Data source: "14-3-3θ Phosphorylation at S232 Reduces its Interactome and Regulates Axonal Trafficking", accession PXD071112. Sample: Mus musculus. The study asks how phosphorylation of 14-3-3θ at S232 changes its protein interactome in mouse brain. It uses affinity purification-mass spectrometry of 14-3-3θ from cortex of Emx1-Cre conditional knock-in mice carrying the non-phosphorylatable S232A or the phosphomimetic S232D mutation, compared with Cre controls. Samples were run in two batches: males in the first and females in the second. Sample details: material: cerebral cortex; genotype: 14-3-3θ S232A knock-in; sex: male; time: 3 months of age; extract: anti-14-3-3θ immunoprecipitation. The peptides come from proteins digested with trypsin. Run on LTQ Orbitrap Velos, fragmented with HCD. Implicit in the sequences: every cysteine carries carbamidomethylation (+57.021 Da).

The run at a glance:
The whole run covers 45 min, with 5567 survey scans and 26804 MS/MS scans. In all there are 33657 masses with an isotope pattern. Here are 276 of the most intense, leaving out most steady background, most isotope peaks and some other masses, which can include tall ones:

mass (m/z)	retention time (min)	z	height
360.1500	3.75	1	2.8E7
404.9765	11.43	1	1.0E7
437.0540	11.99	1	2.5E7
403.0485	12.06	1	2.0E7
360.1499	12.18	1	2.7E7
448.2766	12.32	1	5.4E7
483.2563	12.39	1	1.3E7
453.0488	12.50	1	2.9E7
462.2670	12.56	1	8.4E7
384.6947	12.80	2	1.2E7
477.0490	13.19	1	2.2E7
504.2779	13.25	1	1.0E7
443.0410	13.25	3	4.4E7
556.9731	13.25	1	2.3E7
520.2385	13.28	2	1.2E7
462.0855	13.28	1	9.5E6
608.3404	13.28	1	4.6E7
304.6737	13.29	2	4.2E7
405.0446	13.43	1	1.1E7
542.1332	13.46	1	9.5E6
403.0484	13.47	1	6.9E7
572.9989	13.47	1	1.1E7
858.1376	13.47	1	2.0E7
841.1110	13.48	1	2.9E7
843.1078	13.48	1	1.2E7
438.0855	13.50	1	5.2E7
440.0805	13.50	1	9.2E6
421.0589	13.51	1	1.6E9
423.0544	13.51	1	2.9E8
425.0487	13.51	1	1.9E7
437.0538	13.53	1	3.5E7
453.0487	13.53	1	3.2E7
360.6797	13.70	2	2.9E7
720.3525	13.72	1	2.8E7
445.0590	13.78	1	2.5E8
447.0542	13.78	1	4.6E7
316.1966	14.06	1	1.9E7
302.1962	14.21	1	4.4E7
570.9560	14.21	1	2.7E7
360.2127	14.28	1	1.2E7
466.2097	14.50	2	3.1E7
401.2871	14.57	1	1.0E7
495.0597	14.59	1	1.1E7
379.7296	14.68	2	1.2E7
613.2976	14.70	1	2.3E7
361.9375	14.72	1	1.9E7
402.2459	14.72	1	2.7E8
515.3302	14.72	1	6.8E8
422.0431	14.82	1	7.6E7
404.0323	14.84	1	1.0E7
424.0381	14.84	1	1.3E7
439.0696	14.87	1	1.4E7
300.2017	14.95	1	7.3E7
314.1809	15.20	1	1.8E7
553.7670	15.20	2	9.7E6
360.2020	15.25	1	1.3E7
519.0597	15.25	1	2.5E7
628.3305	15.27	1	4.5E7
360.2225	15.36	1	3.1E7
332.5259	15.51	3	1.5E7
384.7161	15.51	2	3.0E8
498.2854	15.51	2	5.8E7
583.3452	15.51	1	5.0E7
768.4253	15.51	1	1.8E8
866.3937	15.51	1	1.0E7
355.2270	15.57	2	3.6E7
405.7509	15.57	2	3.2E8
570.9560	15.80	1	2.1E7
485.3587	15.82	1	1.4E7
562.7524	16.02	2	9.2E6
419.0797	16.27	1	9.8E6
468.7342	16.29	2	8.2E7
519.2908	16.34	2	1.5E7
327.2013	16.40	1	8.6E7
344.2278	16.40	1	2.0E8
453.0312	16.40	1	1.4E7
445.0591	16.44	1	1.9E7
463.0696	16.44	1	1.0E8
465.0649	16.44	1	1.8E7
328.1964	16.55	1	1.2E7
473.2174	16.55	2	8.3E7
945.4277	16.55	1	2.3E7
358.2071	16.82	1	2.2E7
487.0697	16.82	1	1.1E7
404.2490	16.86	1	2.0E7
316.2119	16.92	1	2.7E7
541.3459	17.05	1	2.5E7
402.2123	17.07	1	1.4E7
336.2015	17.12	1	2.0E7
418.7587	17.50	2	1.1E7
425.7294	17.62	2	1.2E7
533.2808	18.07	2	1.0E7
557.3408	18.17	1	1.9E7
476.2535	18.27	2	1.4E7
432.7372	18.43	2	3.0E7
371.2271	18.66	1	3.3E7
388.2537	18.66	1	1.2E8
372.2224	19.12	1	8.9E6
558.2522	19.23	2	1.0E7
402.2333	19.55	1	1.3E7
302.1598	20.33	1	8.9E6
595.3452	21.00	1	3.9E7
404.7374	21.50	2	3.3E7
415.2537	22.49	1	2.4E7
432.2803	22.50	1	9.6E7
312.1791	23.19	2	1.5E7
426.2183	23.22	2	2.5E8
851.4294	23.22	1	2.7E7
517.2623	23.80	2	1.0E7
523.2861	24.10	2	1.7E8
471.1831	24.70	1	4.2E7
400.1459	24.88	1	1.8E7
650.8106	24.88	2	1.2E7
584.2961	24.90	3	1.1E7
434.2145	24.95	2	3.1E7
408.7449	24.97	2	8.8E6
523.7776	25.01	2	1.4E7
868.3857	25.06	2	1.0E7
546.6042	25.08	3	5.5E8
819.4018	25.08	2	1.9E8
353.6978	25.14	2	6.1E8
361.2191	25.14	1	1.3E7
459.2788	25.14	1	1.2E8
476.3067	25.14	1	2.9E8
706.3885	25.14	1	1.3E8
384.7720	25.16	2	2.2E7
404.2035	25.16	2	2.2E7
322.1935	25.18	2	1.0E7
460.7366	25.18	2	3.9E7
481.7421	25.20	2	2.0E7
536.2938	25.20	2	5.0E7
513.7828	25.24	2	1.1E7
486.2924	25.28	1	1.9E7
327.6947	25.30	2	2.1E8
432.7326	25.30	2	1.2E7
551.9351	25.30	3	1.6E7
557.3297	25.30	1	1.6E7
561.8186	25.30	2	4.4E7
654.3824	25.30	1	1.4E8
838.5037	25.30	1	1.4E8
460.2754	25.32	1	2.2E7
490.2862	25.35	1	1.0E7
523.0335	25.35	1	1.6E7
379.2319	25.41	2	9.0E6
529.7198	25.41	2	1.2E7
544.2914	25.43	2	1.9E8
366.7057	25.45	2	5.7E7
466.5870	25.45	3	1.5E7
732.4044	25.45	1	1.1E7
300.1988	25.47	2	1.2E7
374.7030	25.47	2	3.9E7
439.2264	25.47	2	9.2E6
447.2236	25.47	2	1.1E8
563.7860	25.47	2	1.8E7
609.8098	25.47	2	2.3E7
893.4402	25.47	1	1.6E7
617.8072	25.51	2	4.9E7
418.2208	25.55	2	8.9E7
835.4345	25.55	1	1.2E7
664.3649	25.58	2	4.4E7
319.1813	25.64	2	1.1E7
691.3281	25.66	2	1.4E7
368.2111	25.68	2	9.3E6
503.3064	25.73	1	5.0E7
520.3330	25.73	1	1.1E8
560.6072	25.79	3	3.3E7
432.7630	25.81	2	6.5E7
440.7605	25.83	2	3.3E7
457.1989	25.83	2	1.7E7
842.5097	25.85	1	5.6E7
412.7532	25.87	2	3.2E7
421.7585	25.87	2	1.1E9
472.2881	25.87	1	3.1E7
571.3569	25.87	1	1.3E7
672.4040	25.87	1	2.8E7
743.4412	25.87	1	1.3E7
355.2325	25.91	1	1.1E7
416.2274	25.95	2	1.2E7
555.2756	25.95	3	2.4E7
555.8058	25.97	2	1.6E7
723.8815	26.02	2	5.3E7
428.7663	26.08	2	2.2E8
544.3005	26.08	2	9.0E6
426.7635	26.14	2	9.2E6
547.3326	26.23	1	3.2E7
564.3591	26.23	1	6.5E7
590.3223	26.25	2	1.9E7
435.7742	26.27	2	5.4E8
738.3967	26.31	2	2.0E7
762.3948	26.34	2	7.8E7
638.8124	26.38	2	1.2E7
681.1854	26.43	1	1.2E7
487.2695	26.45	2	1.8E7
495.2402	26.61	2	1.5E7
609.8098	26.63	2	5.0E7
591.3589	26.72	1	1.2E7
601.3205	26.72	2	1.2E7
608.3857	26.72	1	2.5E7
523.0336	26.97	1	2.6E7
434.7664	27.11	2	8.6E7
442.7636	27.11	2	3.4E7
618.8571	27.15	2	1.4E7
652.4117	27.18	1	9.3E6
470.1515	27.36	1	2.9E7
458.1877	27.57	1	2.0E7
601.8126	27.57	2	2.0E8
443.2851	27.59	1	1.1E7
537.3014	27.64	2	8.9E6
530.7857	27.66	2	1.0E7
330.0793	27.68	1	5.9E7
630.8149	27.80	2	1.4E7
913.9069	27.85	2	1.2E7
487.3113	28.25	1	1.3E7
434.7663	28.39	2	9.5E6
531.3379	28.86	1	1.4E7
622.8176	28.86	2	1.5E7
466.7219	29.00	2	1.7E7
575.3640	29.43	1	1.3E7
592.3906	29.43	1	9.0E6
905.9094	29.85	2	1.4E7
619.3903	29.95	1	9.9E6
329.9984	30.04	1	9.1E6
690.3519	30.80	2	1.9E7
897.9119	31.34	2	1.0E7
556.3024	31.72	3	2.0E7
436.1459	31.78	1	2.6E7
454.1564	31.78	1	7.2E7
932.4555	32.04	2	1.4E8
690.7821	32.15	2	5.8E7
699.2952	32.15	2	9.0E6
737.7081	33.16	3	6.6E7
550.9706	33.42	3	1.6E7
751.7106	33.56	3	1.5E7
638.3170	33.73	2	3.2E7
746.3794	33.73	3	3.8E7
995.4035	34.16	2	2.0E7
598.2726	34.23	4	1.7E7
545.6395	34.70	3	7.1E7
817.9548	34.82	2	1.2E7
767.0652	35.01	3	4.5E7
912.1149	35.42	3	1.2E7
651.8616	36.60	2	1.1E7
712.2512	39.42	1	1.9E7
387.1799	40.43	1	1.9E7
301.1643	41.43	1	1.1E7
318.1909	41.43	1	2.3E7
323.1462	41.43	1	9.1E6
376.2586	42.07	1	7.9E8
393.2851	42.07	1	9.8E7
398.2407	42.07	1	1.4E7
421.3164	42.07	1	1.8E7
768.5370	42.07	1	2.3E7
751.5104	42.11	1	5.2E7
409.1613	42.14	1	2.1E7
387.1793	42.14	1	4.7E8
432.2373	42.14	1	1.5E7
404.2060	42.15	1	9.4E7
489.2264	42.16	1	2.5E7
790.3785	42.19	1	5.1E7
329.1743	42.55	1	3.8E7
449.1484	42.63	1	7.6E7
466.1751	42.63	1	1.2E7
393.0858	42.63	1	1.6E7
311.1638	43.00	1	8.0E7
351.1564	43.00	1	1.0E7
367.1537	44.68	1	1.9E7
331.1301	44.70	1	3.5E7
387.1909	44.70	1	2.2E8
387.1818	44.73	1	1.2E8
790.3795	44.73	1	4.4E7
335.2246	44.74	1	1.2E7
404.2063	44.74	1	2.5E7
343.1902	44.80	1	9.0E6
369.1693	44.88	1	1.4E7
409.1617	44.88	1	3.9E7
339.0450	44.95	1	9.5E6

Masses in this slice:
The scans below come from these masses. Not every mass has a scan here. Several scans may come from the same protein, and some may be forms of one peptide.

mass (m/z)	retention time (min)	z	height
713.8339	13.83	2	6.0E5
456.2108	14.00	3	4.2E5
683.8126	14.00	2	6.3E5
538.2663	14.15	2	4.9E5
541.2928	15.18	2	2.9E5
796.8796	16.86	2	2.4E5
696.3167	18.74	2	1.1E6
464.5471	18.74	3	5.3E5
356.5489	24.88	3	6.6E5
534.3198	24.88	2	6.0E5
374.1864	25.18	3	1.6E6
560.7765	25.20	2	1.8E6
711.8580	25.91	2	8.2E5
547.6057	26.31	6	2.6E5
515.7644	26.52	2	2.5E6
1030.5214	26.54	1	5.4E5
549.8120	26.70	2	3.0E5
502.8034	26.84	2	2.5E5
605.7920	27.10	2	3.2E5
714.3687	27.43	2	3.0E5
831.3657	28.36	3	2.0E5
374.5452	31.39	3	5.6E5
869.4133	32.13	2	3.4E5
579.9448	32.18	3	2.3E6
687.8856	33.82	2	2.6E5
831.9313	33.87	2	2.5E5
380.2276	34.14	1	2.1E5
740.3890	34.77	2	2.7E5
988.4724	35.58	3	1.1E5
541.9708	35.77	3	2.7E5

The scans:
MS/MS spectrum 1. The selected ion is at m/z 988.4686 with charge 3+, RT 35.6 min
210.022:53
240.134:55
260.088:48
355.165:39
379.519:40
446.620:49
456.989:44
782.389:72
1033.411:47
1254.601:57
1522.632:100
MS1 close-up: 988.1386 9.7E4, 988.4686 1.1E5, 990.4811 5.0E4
What each peak is: nothing assigned
Candidate: no peptide assigned

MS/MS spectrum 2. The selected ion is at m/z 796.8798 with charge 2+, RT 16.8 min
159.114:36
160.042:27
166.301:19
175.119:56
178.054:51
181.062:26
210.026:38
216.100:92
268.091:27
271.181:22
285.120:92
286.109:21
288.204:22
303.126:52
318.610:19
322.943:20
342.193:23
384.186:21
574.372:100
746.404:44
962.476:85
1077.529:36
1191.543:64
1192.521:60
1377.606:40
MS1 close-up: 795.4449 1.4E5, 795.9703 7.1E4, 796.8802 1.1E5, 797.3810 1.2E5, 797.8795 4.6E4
What each peak is:
m/z 175.119: y(1) +R
m/z 288.204: y(2) +L
m/z 574.372: y(5) +TGK
m/z 746.404: y(7) +GD
m/z 962.476: y(9) +SE
m/z 1077.529: y(10) +D
m/z 1191.543: y(11) +N
m/z 1377.606: y(13) +SV
m/z 216.100: b(2) +SQ
m/z 303.126: b(3) +S
m/z 271.181: y(2)-NH3
m/z 285.120: b(3)-H2O
m/z 286.109: b(3)-NH3
m/z 384.186: b(4)-H2O
Candidate: SQSVNDSEGDTGKLR
Probability correct: 0.99

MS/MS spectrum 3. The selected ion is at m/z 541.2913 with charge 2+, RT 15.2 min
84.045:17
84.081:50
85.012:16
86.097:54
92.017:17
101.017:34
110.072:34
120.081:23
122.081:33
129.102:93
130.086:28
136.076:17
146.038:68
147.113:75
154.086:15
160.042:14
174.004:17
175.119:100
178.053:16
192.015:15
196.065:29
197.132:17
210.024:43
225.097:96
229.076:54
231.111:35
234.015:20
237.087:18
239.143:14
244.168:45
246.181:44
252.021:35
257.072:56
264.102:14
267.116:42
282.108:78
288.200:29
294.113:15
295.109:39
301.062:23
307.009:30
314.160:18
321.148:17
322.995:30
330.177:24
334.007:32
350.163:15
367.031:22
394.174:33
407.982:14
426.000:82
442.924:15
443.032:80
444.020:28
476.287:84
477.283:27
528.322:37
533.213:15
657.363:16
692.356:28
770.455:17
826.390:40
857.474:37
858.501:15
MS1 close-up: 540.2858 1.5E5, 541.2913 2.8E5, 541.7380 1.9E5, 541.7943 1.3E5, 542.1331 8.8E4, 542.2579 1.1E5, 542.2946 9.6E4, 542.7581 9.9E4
What each peak is:
m/z 175.119: y(1) +R
m/z 528.322: y(5)
m/z 657.363: y(6) +E
m/z 770.455: y(7) +L
m/z 857.474: y(8) +S
m/z 225.097: b(2) +SH
m/z 294.113: b(3)-H2O
m/z 84.045: immonium E-H2O
m/z 84.081: immonium K-NH3
m/z 86.097: immonium L/I
m/z 110.072: immonium H
Candidate: SHSLEAPGKR
Probability correct: 0.99

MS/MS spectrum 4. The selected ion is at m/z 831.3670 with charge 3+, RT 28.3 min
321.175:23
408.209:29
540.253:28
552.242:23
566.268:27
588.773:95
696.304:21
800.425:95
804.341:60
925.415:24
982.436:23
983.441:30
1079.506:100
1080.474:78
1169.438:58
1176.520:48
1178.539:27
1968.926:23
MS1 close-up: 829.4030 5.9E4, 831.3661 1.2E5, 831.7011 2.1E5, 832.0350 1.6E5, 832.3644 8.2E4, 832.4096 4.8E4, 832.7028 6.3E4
What each peak is:
m/z 321.175: y(3) +SSK
m/z 408.209: y(4) +S
m/z 566.268: y(6) +SA
m/z 925.415: y(10)
m/z 982.436: y(11) +G
m/z 1079.506: y(12) +P
m/z 540.253: y(12)(2+)
m/z 1176.520: y(13) +P
m/z 588.773: y(13)(2+)
m/z 804.341: b(8)
m/z 1169.438: b(11) +YSD
m/z 552.242: b(6)-H2O
Candidate: KPGDGDSFYSDFPPGGSTNSASSSK
Probability correct: 0.90

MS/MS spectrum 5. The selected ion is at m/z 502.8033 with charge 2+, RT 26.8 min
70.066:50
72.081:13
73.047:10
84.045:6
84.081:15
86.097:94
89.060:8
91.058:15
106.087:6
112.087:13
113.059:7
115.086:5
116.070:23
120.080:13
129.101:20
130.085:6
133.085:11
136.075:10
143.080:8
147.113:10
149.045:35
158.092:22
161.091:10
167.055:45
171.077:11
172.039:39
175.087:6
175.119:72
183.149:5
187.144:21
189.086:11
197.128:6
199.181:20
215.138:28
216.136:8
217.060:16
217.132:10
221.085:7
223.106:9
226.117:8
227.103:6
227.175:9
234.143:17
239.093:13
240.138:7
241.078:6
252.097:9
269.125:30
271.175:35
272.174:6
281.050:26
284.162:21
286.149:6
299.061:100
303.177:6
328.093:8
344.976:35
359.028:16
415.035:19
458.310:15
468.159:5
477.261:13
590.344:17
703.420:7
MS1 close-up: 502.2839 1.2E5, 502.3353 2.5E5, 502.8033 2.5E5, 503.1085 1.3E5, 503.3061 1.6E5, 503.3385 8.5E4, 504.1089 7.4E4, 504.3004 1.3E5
What each peak is:
m/z 147.113: y(1) +K
m/z 234.143: y(2) +S
m/z 477.261: y(5) +SGV
m/z 590.344: y(6) +I
m/z 703.420: y(7) +I
m/z 189.086: b(2) +ST
m/z 129.101: y(1)-H2O
m/z 130.085: y(1)-NH3
m/z 216.136: y(2)-H2O
m/z 171.077: b(2)-H2O
m/z 284.162: b(3)-H2O
m/z 161.091: a(2)
m/z 72.081: immonium V
m/z 84.081: immonium K-NH3
m/z 86.097: immonium L/I
Candidate: STLIISGVSK
Probability correct: 0.99

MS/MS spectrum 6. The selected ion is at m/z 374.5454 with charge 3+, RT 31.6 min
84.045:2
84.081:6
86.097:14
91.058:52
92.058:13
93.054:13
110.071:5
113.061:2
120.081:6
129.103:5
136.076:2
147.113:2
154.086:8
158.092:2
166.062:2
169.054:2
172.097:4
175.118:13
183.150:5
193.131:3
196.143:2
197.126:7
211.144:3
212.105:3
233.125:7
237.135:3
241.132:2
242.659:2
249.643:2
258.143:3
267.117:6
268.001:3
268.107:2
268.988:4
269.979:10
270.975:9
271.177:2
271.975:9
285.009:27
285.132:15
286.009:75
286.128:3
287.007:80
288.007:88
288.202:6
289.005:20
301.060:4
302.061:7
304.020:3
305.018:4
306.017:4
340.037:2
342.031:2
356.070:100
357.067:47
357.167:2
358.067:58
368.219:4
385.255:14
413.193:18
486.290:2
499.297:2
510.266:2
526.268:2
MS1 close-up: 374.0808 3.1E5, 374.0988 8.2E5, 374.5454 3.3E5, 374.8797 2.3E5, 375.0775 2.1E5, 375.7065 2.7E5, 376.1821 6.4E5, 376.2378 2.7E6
What each peak is:
m/z 175.118: y(1) +R
m/z 288.202: y(2) +L
m/z 385.255: y(3) +P
m/z 193.131: y(3)(2+)
m/z 499.297: y(4) +N
m/z 285.132: b(2) +FH
m/z 413.193: b(3) +Q
m/z 158.092: y(1)-NH3
m/z 271.177: y(2)-NH3
m/z 84.045: immonium Q-NH3
m/z 86.097: immonium L/I
m/z 110.071: immonium H
m/z 120.081: immonium F
Candidate: FHQIPNPLR
Probability correct: 0.90

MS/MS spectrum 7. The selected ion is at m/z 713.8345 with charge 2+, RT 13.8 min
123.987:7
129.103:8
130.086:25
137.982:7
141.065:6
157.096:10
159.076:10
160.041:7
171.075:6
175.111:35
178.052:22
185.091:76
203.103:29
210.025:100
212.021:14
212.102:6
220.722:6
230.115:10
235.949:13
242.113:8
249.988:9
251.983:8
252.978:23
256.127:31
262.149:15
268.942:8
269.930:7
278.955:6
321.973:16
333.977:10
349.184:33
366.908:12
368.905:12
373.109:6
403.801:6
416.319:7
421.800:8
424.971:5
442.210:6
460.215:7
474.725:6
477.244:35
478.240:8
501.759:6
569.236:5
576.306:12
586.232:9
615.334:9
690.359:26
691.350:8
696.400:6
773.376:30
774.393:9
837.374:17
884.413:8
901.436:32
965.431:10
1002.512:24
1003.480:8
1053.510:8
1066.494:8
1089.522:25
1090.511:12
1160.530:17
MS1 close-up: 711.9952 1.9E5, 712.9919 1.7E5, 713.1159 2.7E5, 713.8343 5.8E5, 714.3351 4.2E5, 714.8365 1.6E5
What each peak is:
m/z 262.149: y(2) +SR
m/z 349.184: y(3) +S
m/z 477.244: y(4) +Q
m/z 576.306: y(5) +V
m/z 690.359: y(6) +N
m/z 837.374: y(7) +M(ox)
m/z 965.431: y(8) +Q
m/z 1066.494: y(9) +T
m/z 203.103: b(2) +TT
m/z 460.215: y(4)-NH3
m/z 901.436: y(8)-CH4SO
m/z 474.725: y(8)-NH3(2+)
m/z 1089.522: y(10)-CH4SO
m/z 185.091: b(2)-H2O
m/z 256.127: b(3)-H2O
m/z 175.111: a(2)
m/z 478.240: y(4) iso1
m/z 691.350: y(6) iso1
m/z 1090.511: y(10)-CH4SO iso1
Candidate: TTASTQM(ox)NVQSSR
Probability correct: 0.99

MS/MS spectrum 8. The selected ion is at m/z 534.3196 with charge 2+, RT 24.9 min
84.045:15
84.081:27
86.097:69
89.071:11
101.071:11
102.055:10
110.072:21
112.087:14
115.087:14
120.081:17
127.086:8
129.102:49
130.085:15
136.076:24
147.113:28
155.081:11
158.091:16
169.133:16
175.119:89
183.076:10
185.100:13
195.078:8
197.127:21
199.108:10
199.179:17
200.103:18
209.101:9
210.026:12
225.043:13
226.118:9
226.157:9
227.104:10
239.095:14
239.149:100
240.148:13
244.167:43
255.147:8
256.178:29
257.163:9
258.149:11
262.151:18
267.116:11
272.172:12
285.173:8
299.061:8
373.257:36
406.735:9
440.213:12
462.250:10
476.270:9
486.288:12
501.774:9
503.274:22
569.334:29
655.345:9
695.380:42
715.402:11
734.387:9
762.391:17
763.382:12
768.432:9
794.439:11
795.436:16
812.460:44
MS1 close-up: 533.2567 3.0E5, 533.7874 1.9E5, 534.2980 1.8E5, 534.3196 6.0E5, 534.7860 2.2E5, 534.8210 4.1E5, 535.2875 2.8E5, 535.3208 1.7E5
What each peak is:
m/z 175.119: y(1) +R
m/z 373.257: y(3) +VV
m/z 715.402: y(7)
m/z 812.460: y(8) +P
m/z 406.735: y(8)(2+)
m/z 256.178: b(2) +VR
m/z 695.380: b(7)
m/z 794.439: b(8) +V
m/z 158.091: y(1)-NH3
m/z 257.163: y(2)-NH3
m/z 569.334: y(5)-H2O
m/z 285.173: y(5)-H2O(2+)
m/z 795.436: y(8)-NH3
m/z 476.270: y(9)-NH3(2+)
m/z 239.149: b(2)-NH3
m/z 226.118: int(PGA)
m/z 440.213: int(PGAVD)
m/z 112.087: immonium R-NH3
m/z 240.148: b(2)-NH3 iso1
Candidate: VRPGAVDVVR
Probability correct: 0.99

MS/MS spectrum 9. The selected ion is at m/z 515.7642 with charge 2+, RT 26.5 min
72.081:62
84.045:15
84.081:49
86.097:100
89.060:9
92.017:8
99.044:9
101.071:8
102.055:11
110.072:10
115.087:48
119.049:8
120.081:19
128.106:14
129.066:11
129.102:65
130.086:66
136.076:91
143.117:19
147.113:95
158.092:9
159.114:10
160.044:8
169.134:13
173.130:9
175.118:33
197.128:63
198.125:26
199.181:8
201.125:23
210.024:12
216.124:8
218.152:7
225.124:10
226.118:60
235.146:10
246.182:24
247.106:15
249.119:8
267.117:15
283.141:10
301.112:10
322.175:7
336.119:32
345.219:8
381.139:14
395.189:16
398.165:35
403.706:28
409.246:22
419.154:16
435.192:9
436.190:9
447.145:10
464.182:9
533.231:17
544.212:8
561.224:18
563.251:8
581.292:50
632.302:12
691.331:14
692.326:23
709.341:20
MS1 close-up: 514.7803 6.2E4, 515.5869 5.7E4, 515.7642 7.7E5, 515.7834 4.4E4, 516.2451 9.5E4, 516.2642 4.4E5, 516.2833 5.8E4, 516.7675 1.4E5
What each peak is:
m/z 147.113: y(1) +K
m/z 246.182: y(2) +V
m/z 409.246: y(3) +Y
m/z 581.292: y(5) +GD
m/z 709.341: y(6) +Q
m/z 403.706: y(7)(2+) +P
m/z 225.124: b(2) +(pyro)-QL
m/z 322.175: b(3) +P
m/z 129.102: y(1)-H2O
m/z 130.086: y(1)-NH3
m/z 691.331: y(6)-H2O
m/z 692.326: y(6)-NH3
m/z 395.189: y(7)-NH3(2+)
m/z 84.045: a(1)
m/z 197.128: a(2)
m/z 198.125: int(PQ-CO)
m/z 226.118: int(PQ)
m/z 283.141: int(PQG)
m/z 301.112: int(QGD)
m/z 336.119: int(GDY)
m/z 398.165: int(PQGD)
m/z 435.192: int(GDYV)
m/z 464.182: int(QGDY)
m/z 561.224: int(PQGDY)
m/z 72.081: immonium V
m/z 84.081: immonium K-NH3
m/z 86.097: immonium L/I
m/z 101.071: immonium Q
m/z 136.076: immonium Y
Candidate: (pyro)-QLPQGDYVK
Probability correct: 0.99

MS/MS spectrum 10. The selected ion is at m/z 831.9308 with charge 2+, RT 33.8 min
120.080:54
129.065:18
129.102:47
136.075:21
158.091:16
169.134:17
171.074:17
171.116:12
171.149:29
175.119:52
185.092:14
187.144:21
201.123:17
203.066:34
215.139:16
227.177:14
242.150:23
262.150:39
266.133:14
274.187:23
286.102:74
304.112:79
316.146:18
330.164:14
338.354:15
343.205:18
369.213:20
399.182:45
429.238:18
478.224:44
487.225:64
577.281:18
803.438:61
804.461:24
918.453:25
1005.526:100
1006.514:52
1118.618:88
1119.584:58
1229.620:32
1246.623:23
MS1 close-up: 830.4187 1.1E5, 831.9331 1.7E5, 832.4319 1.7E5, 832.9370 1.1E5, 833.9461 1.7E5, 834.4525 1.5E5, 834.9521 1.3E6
What each peak is:
m/z 175.119: y(1) +R
m/z 262.150: y(2) +S
m/z 478.224: y(4) +SE
m/z 577.281: y(5) +V
m/z 803.438: y(7) +LL
m/z 918.453: y(8) +D
m/z 1005.526: y(9) +S
m/z 1118.618: y(10) +I
m/z 1246.623: y(11) +Q
m/z 203.066: b(2) +SD
m/z 304.112: b(3) +T
m/z 158.091: y(1)-NH3
m/z 1229.620: y(11)-NH3
m/z 286.102: b(3)-H2O
m/z 399.182: b(4)-H2O
m/z 187.144: int(TL-CO)
m/z 201.123: int(IS)
m/z 215.139: int(TL)
m/z 227.177: int(LL)
m/z 242.150: int(LQ)
m/z 316.146: int(ISD)
m/z 330.164: int(DTL)
m/z 429.238: int(ISDL)
m/z 1006.514: y(9) iso1
Candidate: SDTLQISDLLVSESR
Probability correct: 0.99

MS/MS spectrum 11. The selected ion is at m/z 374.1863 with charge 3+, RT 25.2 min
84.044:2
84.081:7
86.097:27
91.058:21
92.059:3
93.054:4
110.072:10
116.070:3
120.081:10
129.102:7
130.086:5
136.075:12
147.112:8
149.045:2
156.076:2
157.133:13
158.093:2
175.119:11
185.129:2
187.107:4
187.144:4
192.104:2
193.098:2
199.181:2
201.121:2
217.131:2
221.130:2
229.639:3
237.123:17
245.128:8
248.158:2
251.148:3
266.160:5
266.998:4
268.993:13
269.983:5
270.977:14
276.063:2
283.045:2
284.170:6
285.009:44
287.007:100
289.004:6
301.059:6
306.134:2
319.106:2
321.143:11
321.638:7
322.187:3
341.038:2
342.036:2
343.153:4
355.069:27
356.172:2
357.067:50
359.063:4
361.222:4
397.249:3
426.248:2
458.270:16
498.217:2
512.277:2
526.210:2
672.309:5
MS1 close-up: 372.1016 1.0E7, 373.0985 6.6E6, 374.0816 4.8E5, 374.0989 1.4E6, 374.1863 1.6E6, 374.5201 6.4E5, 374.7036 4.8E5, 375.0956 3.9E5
What each peak is:
m/z 147.112: y(1) +K
m/z 284.170: y(2) +H
m/z 397.249: y(3) +L
m/z 512.277: y(4) +D
m/z 672.309: y(5) +C
m/z 185.129: b(2) +AL
m/z 129.102: y(1)-H2O
m/z 130.086: y(1)-NH3
m/z 266.160: y(2)-H2O
m/z 157.133: a(2)
m/z 84.081: immonium K-NH3
m/z 86.097: immonium L/I
m/z 110.072: immonium H
m/z 136.075: immonium Y
Candidate: ALTYCDLHK
Probability correct: 0.99

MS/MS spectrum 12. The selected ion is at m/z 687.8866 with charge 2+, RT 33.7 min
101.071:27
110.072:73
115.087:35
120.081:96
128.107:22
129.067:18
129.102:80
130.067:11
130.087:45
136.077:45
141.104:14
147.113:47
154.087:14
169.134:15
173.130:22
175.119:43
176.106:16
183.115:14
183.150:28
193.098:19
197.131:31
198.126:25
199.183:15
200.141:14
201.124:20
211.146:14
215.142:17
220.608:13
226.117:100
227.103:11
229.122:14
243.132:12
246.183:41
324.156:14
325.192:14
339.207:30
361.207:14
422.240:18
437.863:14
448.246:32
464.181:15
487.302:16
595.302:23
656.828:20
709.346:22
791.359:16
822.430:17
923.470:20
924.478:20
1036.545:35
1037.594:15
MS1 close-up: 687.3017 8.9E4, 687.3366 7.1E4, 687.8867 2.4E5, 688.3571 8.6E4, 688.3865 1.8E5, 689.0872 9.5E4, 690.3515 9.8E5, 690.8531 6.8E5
What each peak is:
m/z 147.113: y(1) +K
m/z 246.183: y(2) +V
m/z 361.207: y(3) +D
m/z 448.246: y(4) +S
m/z 595.302: y(5) +F
m/z 709.346: y(6) +N
m/z 822.430: y(7) +L
m/z 923.470: y(8) +T
m/z 1036.545: y(9) +L
m/z 211.146: b(2) +IP
m/z 339.207: b(3) +Q
m/z 129.102: y(1)-H2O
m/z 130.087: y(1)-NH3
m/z 183.150: a(2)
m/z 464.181: int(NFSD)
m/z 101.071: immonium Q
m/z 120.081: immonium F
m/z 924.478: y(8) iso1
Candidate: IPQLTLNFSDVK
Probability correct: 0.99

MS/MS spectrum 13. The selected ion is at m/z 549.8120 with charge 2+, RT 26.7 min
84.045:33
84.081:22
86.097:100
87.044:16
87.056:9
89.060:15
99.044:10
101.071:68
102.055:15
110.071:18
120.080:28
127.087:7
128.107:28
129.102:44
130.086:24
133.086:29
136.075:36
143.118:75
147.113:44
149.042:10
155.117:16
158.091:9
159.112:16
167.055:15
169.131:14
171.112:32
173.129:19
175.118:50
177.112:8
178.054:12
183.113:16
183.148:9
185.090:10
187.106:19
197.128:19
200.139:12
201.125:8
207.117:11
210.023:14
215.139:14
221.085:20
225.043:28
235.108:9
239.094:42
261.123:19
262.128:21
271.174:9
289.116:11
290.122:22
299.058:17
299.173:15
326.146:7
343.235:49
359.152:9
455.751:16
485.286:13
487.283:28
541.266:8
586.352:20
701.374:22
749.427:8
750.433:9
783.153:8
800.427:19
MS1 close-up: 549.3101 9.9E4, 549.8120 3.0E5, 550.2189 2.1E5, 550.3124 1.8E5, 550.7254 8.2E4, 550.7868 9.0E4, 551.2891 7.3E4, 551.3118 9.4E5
What each peak is:
m/z 147.113: y(1) +K
m/z 343.235: y(3) +PV
m/z 487.283: y(5) +GS
m/z 586.352: y(6) +V
m/z 701.374: y(7) +D
m/z 800.427: y(8) +V
m/z 171.112: b(2) +GL
m/z 299.173: b(3) +Q
m/z 129.102: y(1)-H2O
m/z 130.086: y(1)-NH3
m/z 455.751: y(9)-H2O(2+)
m/z 143.118: a(2)
m/z 271.174: a(3)
m/z 359.152: int(DVGS)
m/z 84.045: immonium Q-NH3
m/z 84.081: immonium K-NH3
m/z 86.097: immonium L/I
m/z 101.071: immonium Q
Candidate: GLQVDVGSPVK
Probability correct: 0.99

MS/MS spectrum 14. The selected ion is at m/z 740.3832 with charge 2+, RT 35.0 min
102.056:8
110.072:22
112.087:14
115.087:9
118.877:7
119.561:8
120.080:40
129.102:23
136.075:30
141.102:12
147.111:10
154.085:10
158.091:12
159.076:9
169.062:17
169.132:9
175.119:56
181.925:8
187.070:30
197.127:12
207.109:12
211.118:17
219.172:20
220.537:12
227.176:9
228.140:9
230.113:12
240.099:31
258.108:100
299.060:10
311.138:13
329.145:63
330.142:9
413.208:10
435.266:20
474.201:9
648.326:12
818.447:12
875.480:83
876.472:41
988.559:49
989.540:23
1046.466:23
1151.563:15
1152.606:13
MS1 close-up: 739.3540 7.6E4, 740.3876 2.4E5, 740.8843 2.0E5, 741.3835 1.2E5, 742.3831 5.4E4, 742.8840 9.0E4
What each peak is:
m/z 175.119: y(1) +R
m/z 818.447: y(7)
m/z 875.480: y(8) +G
m/z 988.559: y(9) +I
m/z 187.070: b(2) +(ac)-SG
m/z 258.108: b(3) +A
m/z 329.145: b(4) +A
m/z 158.091: y(1)-NH3
m/z 169.062: b(2)-H2O
m/z 240.099: b(3)-H2O
m/z 311.138: b(4)-H2O
m/z 474.201: b(5)-H2O
m/z 102.056: a(1)
m/z 159.076: a(2)
m/z 230.113: a(3)
m/z 227.176: int(LL)
m/z 112.087: immonium R-NH3
m/z 136.075: immonium Y
m/z 330.142: b(4) iso1
m/z 876.472: y(8) iso1
Candidate: (ac)-SGAAYIGGICSLLR
Probability correct: 0.75

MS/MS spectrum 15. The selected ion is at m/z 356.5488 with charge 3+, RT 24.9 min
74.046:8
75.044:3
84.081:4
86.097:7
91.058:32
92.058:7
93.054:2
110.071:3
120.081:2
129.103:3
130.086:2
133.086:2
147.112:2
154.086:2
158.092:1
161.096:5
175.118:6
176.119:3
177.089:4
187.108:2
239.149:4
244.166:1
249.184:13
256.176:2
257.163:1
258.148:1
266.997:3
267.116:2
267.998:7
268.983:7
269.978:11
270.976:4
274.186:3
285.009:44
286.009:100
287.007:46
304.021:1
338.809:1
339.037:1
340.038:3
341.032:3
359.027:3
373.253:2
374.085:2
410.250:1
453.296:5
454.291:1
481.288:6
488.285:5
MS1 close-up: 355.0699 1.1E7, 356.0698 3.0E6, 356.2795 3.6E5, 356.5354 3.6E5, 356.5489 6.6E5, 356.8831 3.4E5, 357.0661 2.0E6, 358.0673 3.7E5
The same neutral mass as scan 8, at another charge and at about the same time. The peaks in common include scan 8's b(2), y(1) and y(3).
What each peak is:
m/z 175.118: y(1) +R
m/z 274.186: y(2) +V
m/z 373.253: y(3) +V
m/z 488.285: y(4) +D
m/z 256.176: b(2) +VR
m/z 410.250: b(4) +PG
m/z 481.288: b(5) +A
m/z 158.092: y(1)-NH3
m/z 257.163: y(2)-NH3
m/z 239.149: b(2)-NH3
m/z 120.081: b(2)-NH3(2+)
m/z 453.296: a(5)
m/z 454.291: a(5) iso1
Candidate: VRPGAVDVVR
Probability correct: 0.90

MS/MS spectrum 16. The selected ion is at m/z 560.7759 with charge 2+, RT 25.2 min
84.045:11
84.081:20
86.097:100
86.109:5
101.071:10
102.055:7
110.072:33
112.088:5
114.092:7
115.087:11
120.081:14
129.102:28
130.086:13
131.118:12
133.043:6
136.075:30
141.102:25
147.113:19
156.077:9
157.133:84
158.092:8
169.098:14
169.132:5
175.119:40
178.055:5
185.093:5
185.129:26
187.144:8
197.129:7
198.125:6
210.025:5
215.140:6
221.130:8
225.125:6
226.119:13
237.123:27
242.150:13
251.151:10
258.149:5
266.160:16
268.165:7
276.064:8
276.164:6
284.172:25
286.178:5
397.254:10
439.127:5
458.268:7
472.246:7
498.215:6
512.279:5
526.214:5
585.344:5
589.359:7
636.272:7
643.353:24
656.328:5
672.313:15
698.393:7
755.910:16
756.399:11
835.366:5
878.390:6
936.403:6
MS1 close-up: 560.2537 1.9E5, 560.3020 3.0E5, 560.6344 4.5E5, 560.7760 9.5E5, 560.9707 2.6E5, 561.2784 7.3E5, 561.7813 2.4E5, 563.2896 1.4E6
The same neutral mass as scan 11, in a different charge state and at about the same time. Shared peaks include scan 11's b(2), y(1), y(2), y(3), y(4) and y(5).
What each peak is:
m/z 147.113: y(1) +K
m/z 284.172: y(2) +H
m/z 397.254: y(3) +L
m/z 512.279: y(4) +D
m/z 672.313: y(5) +C
m/z 835.366: y(6) +Y
m/z 936.403: y(7) +T
m/z 185.129: b(2) +AL
m/z 286.178: b(3) +T
m/z 129.102: y(1)-H2O
m/z 130.086: y(1)-NH3
m/z 266.160: y(2)-H2O
m/z 268.165: b(3)-H2O
m/z 157.133: a(2)
m/z 187.144: int(LT-CO)
m/z 197.129: int(LT-H2O)
m/z 215.140: int(LT)
m/z 251.151: int(LH)
m/z 276.064: int(CD)
m/z 439.127: int(YCD)
m/z 526.214: int(CDLH)
m/z 84.081: immonium K-NH3
m/z 86.097: immonium L/I
m/z 110.072: immonium H
m/z 133.043: immonium C(cam)
m/z 136.075: immonium Y
Candidate: ALTYCDLHK
Probability correct: 0.99

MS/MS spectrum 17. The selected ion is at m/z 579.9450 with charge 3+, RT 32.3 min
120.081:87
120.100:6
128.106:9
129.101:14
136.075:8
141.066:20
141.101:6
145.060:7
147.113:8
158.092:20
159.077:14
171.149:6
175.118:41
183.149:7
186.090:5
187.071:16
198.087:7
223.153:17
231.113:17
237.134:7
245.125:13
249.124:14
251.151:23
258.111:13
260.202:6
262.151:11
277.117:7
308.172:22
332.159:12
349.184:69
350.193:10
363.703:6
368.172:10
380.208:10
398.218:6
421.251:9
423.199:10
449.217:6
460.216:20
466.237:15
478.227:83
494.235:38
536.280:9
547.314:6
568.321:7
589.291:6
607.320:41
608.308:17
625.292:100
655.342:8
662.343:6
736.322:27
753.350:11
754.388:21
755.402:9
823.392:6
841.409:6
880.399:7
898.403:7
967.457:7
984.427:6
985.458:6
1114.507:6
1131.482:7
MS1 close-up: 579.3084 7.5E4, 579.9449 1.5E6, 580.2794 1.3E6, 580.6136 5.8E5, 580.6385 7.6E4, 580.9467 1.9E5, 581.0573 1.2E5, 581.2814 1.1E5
What each peak is:
m/z 175.118: y(1) +R
m/z 262.151: y(2) +S
m/z 349.184: y(3) +S
m/z 478.227: y(4) +E
m/z 625.292: y(5) +F
m/z 753.350: y(6) +Q
m/z 449.217: y(8)(2+) +GS
m/z 984.427: y(9) +S
m/z 1131.482: y(10) +F
m/z 187.071: b(2) +AD
m/z 258.111: b(3) +A
m/z 494.235: b(5) +VH
m/z 607.320: b(6) +L
m/z 754.388: b(7) +F
m/z 841.409: b(8) +S
m/z 985.458: b(10) +GS
m/z 158.092: y(1)-NH3
m/z 245.125: y(2)-NH3
m/z 332.159: y(3)-NH3
m/z 460.216: y(4)-H2O
m/z 736.322: y(6)-NH3
m/z 368.172: y(6)-H2O(2+)
m/z 823.392: b(8)-H2O
m/z 967.457: b(10)-H2O
m/z 159.077: a(2)
m/z 466.237: a(5)
m/z 145.060: int(SG)
m/z 223.153: int(HL-CO)
m/z 237.134: int(VH)
m/z 249.124: int(FE-CO)
m/z 251.151: int(HL)
m/z 277.117: int(FE)
m/z 308.172: int(AVH)
m/z 398.218: int(HLF)
m/z 421.251: int(AVHL)
m/z 423.199: int(DAVH)
m/z 120.081: immonium F
m/z 350.193: y(3) iso1
m/z 755.402: b(7) iso1
Candidate: ADAVHLFSGSQFESSR
Probability correct: 0.99

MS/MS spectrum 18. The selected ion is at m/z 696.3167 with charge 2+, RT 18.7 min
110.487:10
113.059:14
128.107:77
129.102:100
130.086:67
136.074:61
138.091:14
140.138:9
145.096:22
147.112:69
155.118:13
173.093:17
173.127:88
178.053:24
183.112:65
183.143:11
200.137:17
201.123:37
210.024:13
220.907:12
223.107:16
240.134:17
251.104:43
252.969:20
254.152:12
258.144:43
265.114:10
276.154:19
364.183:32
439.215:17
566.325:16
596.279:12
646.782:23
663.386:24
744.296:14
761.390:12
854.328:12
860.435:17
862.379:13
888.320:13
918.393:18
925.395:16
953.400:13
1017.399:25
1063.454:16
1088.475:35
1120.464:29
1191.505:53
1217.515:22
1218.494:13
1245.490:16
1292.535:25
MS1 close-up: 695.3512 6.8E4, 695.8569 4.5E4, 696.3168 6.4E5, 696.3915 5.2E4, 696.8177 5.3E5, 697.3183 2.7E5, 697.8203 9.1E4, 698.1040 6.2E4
What each peak is:
m/z 147.112: y(1) +K
m/z 276.154: y(2) +E
m/z 439.215: y(3) +Y
m/z 918.393: y(6) +RYC
m/z 1120.464: y(8) +SD
m/z 1191.505: y(9) +A
m/z 596.279: y(9)(2+)
m/z 1292.535: y(10) +T
m/z 646.782: y(10)(2+)
m/z 201.123: b(2) +VT
m/z 953.400: b(8)
m/z 1245.490: b(10) +YE
m/z 129.102: y(1)-H2O
m/z 130.086: y(1)-NH3
m/z 258.144: y(2)-H2O
m/z 744.296: y(5)-H2O
m/z 183.112: b(2)-H2O
m/z 254.152: b(3)-H2O
m/z 173.127: a(2)
m/z 1217.515: a(10)
m/z 145.096: int(TA-CO)
m/z 173.093: int(TA)
m/z 136.074: immonium Y
Candidate: VTASDRYCYEK
Probability correct: 0.99

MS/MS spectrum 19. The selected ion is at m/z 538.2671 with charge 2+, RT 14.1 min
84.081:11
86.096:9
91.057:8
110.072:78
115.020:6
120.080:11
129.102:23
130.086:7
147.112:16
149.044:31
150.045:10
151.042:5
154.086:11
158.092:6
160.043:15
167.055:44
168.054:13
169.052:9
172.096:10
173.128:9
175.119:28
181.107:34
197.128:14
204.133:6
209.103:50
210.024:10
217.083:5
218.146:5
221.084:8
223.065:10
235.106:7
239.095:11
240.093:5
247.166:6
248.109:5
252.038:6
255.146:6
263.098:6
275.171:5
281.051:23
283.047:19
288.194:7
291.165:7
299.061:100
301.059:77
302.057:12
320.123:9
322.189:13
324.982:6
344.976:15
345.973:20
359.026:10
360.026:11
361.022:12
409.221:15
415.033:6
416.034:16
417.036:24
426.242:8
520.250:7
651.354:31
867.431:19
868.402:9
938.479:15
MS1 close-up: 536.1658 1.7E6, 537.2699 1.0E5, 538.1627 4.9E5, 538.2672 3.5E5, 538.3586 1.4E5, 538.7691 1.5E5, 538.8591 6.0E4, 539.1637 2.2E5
What each peak is:
m/z 175.119: y(1) +R
m/z 426.242: y(4) +PGP
m/z 651.354: y(6) +PQ
m/z 867.431: y(8) +SE
m/z 938.479: y(9) +A
m/z 209.103: b(2) +HA
m/z 158.092: y(1)-NH3
m/z 255.146: y(2)-NH3
m/z 409.221: y(4)-NH3
m/z 181.107: a(2)
m/z 110.072: immonium H
Candidate: HASEPQPGPR
Probability correct: 0.99

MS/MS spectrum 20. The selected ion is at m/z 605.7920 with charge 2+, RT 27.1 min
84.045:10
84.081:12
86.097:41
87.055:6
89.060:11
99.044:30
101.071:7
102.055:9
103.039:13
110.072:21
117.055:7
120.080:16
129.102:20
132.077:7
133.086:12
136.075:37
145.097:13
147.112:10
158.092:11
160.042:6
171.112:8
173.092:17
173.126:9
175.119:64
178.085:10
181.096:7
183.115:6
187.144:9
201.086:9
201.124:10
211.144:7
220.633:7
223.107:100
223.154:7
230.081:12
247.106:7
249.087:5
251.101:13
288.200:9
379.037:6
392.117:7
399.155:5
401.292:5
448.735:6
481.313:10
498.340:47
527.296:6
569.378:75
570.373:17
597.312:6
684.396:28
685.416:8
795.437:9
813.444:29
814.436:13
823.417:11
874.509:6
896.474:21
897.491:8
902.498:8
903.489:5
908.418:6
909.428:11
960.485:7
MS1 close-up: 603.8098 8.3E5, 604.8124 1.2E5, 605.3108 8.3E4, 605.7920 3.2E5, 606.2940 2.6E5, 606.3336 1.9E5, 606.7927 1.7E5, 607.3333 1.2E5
What each peak is:
m/z 175.119: y(1) +R
m/z 288.200: y(2) +L
m/z 401.292: y(3) +L
m/z 498.340: y(4) +P
m/z 569.378: y(5) +A
m/z 684.396: y(6) +D
m/z 813.444: y(7) +E
m/z 960.485: y(8) +M(ox)
m/z 251.101: b(2) +SY
m/z 158.092: y(1)-NH3
m/z 481.313: y(4)-NH3
m/z 795.437: y(7)-H2O
m/z 896.474: y(8)-CH4SO
m/z 223.107: a(2)
m/z 211.144: int(PL)
m/z 392.117: int(M(ox)ED)
m/z 84.045: immonium E-H2O
m/z 86.097: immonium L/I
m/z 102.055: immonium E
m/z 136.075: immonium Y
m/z 570.373: y(5) iso1
m/z 814.436: y(7) iso1
m/z 897.491: y(8)-CH4SO iso1
Candidate: SYM(ox)EDAPLLR
Probability correct: 0.99

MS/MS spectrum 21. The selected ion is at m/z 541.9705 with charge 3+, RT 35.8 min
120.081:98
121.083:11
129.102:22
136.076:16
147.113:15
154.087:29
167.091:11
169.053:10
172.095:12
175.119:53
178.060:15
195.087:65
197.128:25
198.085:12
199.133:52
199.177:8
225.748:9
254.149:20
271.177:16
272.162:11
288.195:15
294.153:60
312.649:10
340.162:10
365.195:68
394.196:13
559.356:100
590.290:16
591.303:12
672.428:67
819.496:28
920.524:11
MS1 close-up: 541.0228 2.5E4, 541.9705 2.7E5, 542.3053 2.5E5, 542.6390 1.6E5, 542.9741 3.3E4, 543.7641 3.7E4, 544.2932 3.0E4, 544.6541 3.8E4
What each peak is:
m/z 175.119: y(1) +R
m/z 288.195: y(2) +I
m/z 559.356: y(5) +GTI
m/z 672.428: y(6) +L
m/z 819.496: y(7) +F
m/z 920.524: y(8) +T
m/z 195.087: b(2) +GH
m/z 294.153: b(3) +V
m/z 365.195: b(4) +A
m/z 590.290: b(6) +PQ
m/z 271.177: y(2)-NH3
m/z 394.196: b(8)-H2O(2+)
m/z 167.091: a(2)
m/z 254.149: int(LGT-H2O)
m/z 272.162: int(LGT)
m/z 340.162: int(PQN)
m/z 120.081: immonium F
m/z 121.083: immonium F iso1
m/z 591.303: b(6) iso1
Candidate: GHVAPQNTFLGTIIR
Probability correct: 0.99

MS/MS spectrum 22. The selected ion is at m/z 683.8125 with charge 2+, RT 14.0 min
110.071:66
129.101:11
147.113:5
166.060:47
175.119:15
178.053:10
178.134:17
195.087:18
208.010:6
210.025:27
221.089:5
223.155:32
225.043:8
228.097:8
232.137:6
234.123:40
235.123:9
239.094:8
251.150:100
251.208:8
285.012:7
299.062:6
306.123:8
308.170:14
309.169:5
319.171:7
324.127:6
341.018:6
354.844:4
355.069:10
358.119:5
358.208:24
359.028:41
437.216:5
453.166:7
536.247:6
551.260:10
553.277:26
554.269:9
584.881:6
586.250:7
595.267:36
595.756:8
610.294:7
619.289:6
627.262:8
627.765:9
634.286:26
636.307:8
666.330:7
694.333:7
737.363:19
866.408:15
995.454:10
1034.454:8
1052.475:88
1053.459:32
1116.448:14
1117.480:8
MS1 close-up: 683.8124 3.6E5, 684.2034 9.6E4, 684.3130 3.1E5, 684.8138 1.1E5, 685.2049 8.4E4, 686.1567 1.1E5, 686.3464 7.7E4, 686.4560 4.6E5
What each peak is:
m/z 175.119: y(1) +R
m/z 232.137: y(2) +G
m/z 319.171: y(3) +S
m/z 553.277: y(5) +PH
m/z 1116.448: y(10)
m/z 627.262: y(11)(2+) +H
m/z 251.150: b(2) +LH
m/z 308.170: b(3) +G
m/z 437.216: b(4) +E
m/z 536.247: y(5)-NH3
m/z 737.363: y(7)-CH4SO
m/z 866.408: y(8)-CH4SO
m/z 995.454: y(9)-CH4SO
m/z 1052.475: y(10)-CH4SO
m/z 595.267: y(11)-CH4SO(2+)
m/z 1117.480: b(10)-H2O
m/z 223.155: a(2)
m/z 306.123: int(HGE-H2O)
m/z 324.127: int(HGE)
m/z 453.166: int(HGEE)
m/z 110.071: immonium H
m/z 309.169: b(3) iso1
m/z 627.765: y(11)(2+) iso1
Candidate: LHGEETM(ox)PHSGR
Probability correct: 0.99

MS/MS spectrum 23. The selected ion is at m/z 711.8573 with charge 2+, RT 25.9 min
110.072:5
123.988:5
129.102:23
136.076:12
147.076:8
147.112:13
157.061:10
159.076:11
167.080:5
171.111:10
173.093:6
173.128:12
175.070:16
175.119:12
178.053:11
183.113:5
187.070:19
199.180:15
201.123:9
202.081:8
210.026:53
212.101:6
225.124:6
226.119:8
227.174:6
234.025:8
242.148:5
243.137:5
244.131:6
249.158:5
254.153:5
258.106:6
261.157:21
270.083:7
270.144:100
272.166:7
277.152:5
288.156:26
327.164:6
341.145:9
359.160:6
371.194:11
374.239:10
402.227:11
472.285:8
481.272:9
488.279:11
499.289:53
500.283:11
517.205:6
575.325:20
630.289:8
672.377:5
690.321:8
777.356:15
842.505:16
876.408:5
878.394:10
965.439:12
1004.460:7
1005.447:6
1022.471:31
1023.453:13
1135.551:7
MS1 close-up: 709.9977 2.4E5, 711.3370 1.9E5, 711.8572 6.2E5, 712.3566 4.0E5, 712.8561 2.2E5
What each peak is:
m/z 147.112: y(1) +K
m/z 261.157: y(2) +N
m/z 374.239: y(3) +L
m/z 488.279: y(4) +N
m/z 575.325: y(5) +S
m/z 690.321: y(6) +D
m/z 777.356: y(7) +S
m/z 878.394: y(8) +T
m/z 965.439: y(9) +S
m/z 1022.471: y(10) +G
m/z 1135.551: y(11) +L
m/z 175.070: b(2) +SS
m/z 288.156: b(3) +L
m/z 129.102: y(1)-H2O
m/z 244.131: y(2)-NH3
m/z 1004.460: y(10)-H2O
m/z 1005.447: y(10)-NH3
m/z 157.061: b(2)-H2O
m/z 270.144: b(3)-H2O
m/z 147.076: a(2)
m/z 171.111: int(LG)
m/z 173.128: int(SL-CO)
m/z 183.113: int(SL-H2O)
m/z 199.180: int(LL-CO)
m/z 201.123: int(SL)
m/z 202.081: int(SN)
m/z 227.174: int(LL)
Candidate: SSLLGSTSDSNLNK
Probability correct: 0.99

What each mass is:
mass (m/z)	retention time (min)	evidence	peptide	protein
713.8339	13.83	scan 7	TTASTQM(ox)NVQSSR	Kif21b (or a close relative)
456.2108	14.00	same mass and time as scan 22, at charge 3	LHGEETM(ox)PHSGR	Kcnh7
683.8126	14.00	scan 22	LHGEETM(ox)PHSGR	Kcnh7
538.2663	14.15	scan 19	HASEPQPGPR	Dlgap3
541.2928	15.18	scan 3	SHSLEAPGKR	Dlgap3
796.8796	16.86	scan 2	SQSVNDSEGDTGKLR	Kcnh7
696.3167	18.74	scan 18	VTASDRYCYEK	Adam22
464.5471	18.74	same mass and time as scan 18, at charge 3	VTASDRYCYEK	Adam22
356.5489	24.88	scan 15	VRPGAVDVVR	Pitpnm3
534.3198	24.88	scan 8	VRPGAVDVVR	Pitpnm3
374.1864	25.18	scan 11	ALTYCDLHK	Kcnh7 (or a close relative)
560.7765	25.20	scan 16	ALTYCDLHK	Kcnh7 (or a close relative)
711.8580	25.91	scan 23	SSLLGSTSDSNLNK	Kcnh7
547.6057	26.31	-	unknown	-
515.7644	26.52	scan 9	(pyro)-QLPQGDYVK	Adam22
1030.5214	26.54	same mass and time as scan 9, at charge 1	(pyro)-QLPQGDYVK	Adam22
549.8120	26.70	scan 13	GLQVDVGSPVK	Cyld
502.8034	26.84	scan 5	STLIISGVSK	C2cd2l
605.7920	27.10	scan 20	SYM(ox)EDAPLLR	Tsc2
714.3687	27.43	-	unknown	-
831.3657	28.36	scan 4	KPGDGDSFYSDFPPGGSTNSASSSK	Adam22
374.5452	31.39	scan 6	FHQIPNPLR	Kcnh7 (or a close relative)
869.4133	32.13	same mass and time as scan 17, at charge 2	ADAVHLFSGSQFESSR	Adam22
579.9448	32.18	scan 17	ADAVHLFSGSQFESSR	Adam22
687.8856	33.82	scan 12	IPQLTLNFSDVK	Kcnh7
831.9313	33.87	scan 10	SDTLQISDLLVSESR	Map2
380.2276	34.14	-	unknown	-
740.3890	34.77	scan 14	(ac)-SGAAYIGGICSLLR (uncertain)	Adam22, if the peptide is right
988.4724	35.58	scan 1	unknown	-
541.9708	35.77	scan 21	GHVAPQNTFLGTIIR	Kcnh7

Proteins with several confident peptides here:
- Scans 2, 6, 11, 12, 16, 21, 22 and 23: 7 peptides of Voltage-gated inwardly rectifying potassium channel KCNH7 (Kcnh7, Q9ER47). These scans cover residues 6-20, 312-325, 332-343, 689-697, 827-835, 872-886 and 964-975 of its 1195 residues. 2 of the peptides could also come from a close relative.
- Scans 3 and 19: 2 peptides of Disks large-associated protein 3 (Dlgap3, Q6PFD5). These scans cover residues 183-192 and 710-719 of its 977 residues.
- Scans 4, 9, 17 and 18: 4 peptides of Disintegrin and metalloproteinase domain-containing protein 22 (Adam22, Q9R1V6). These scans cover residues 322-337, 560-570 and 766-799 of its 904 residues. Scan 14 may belong here too.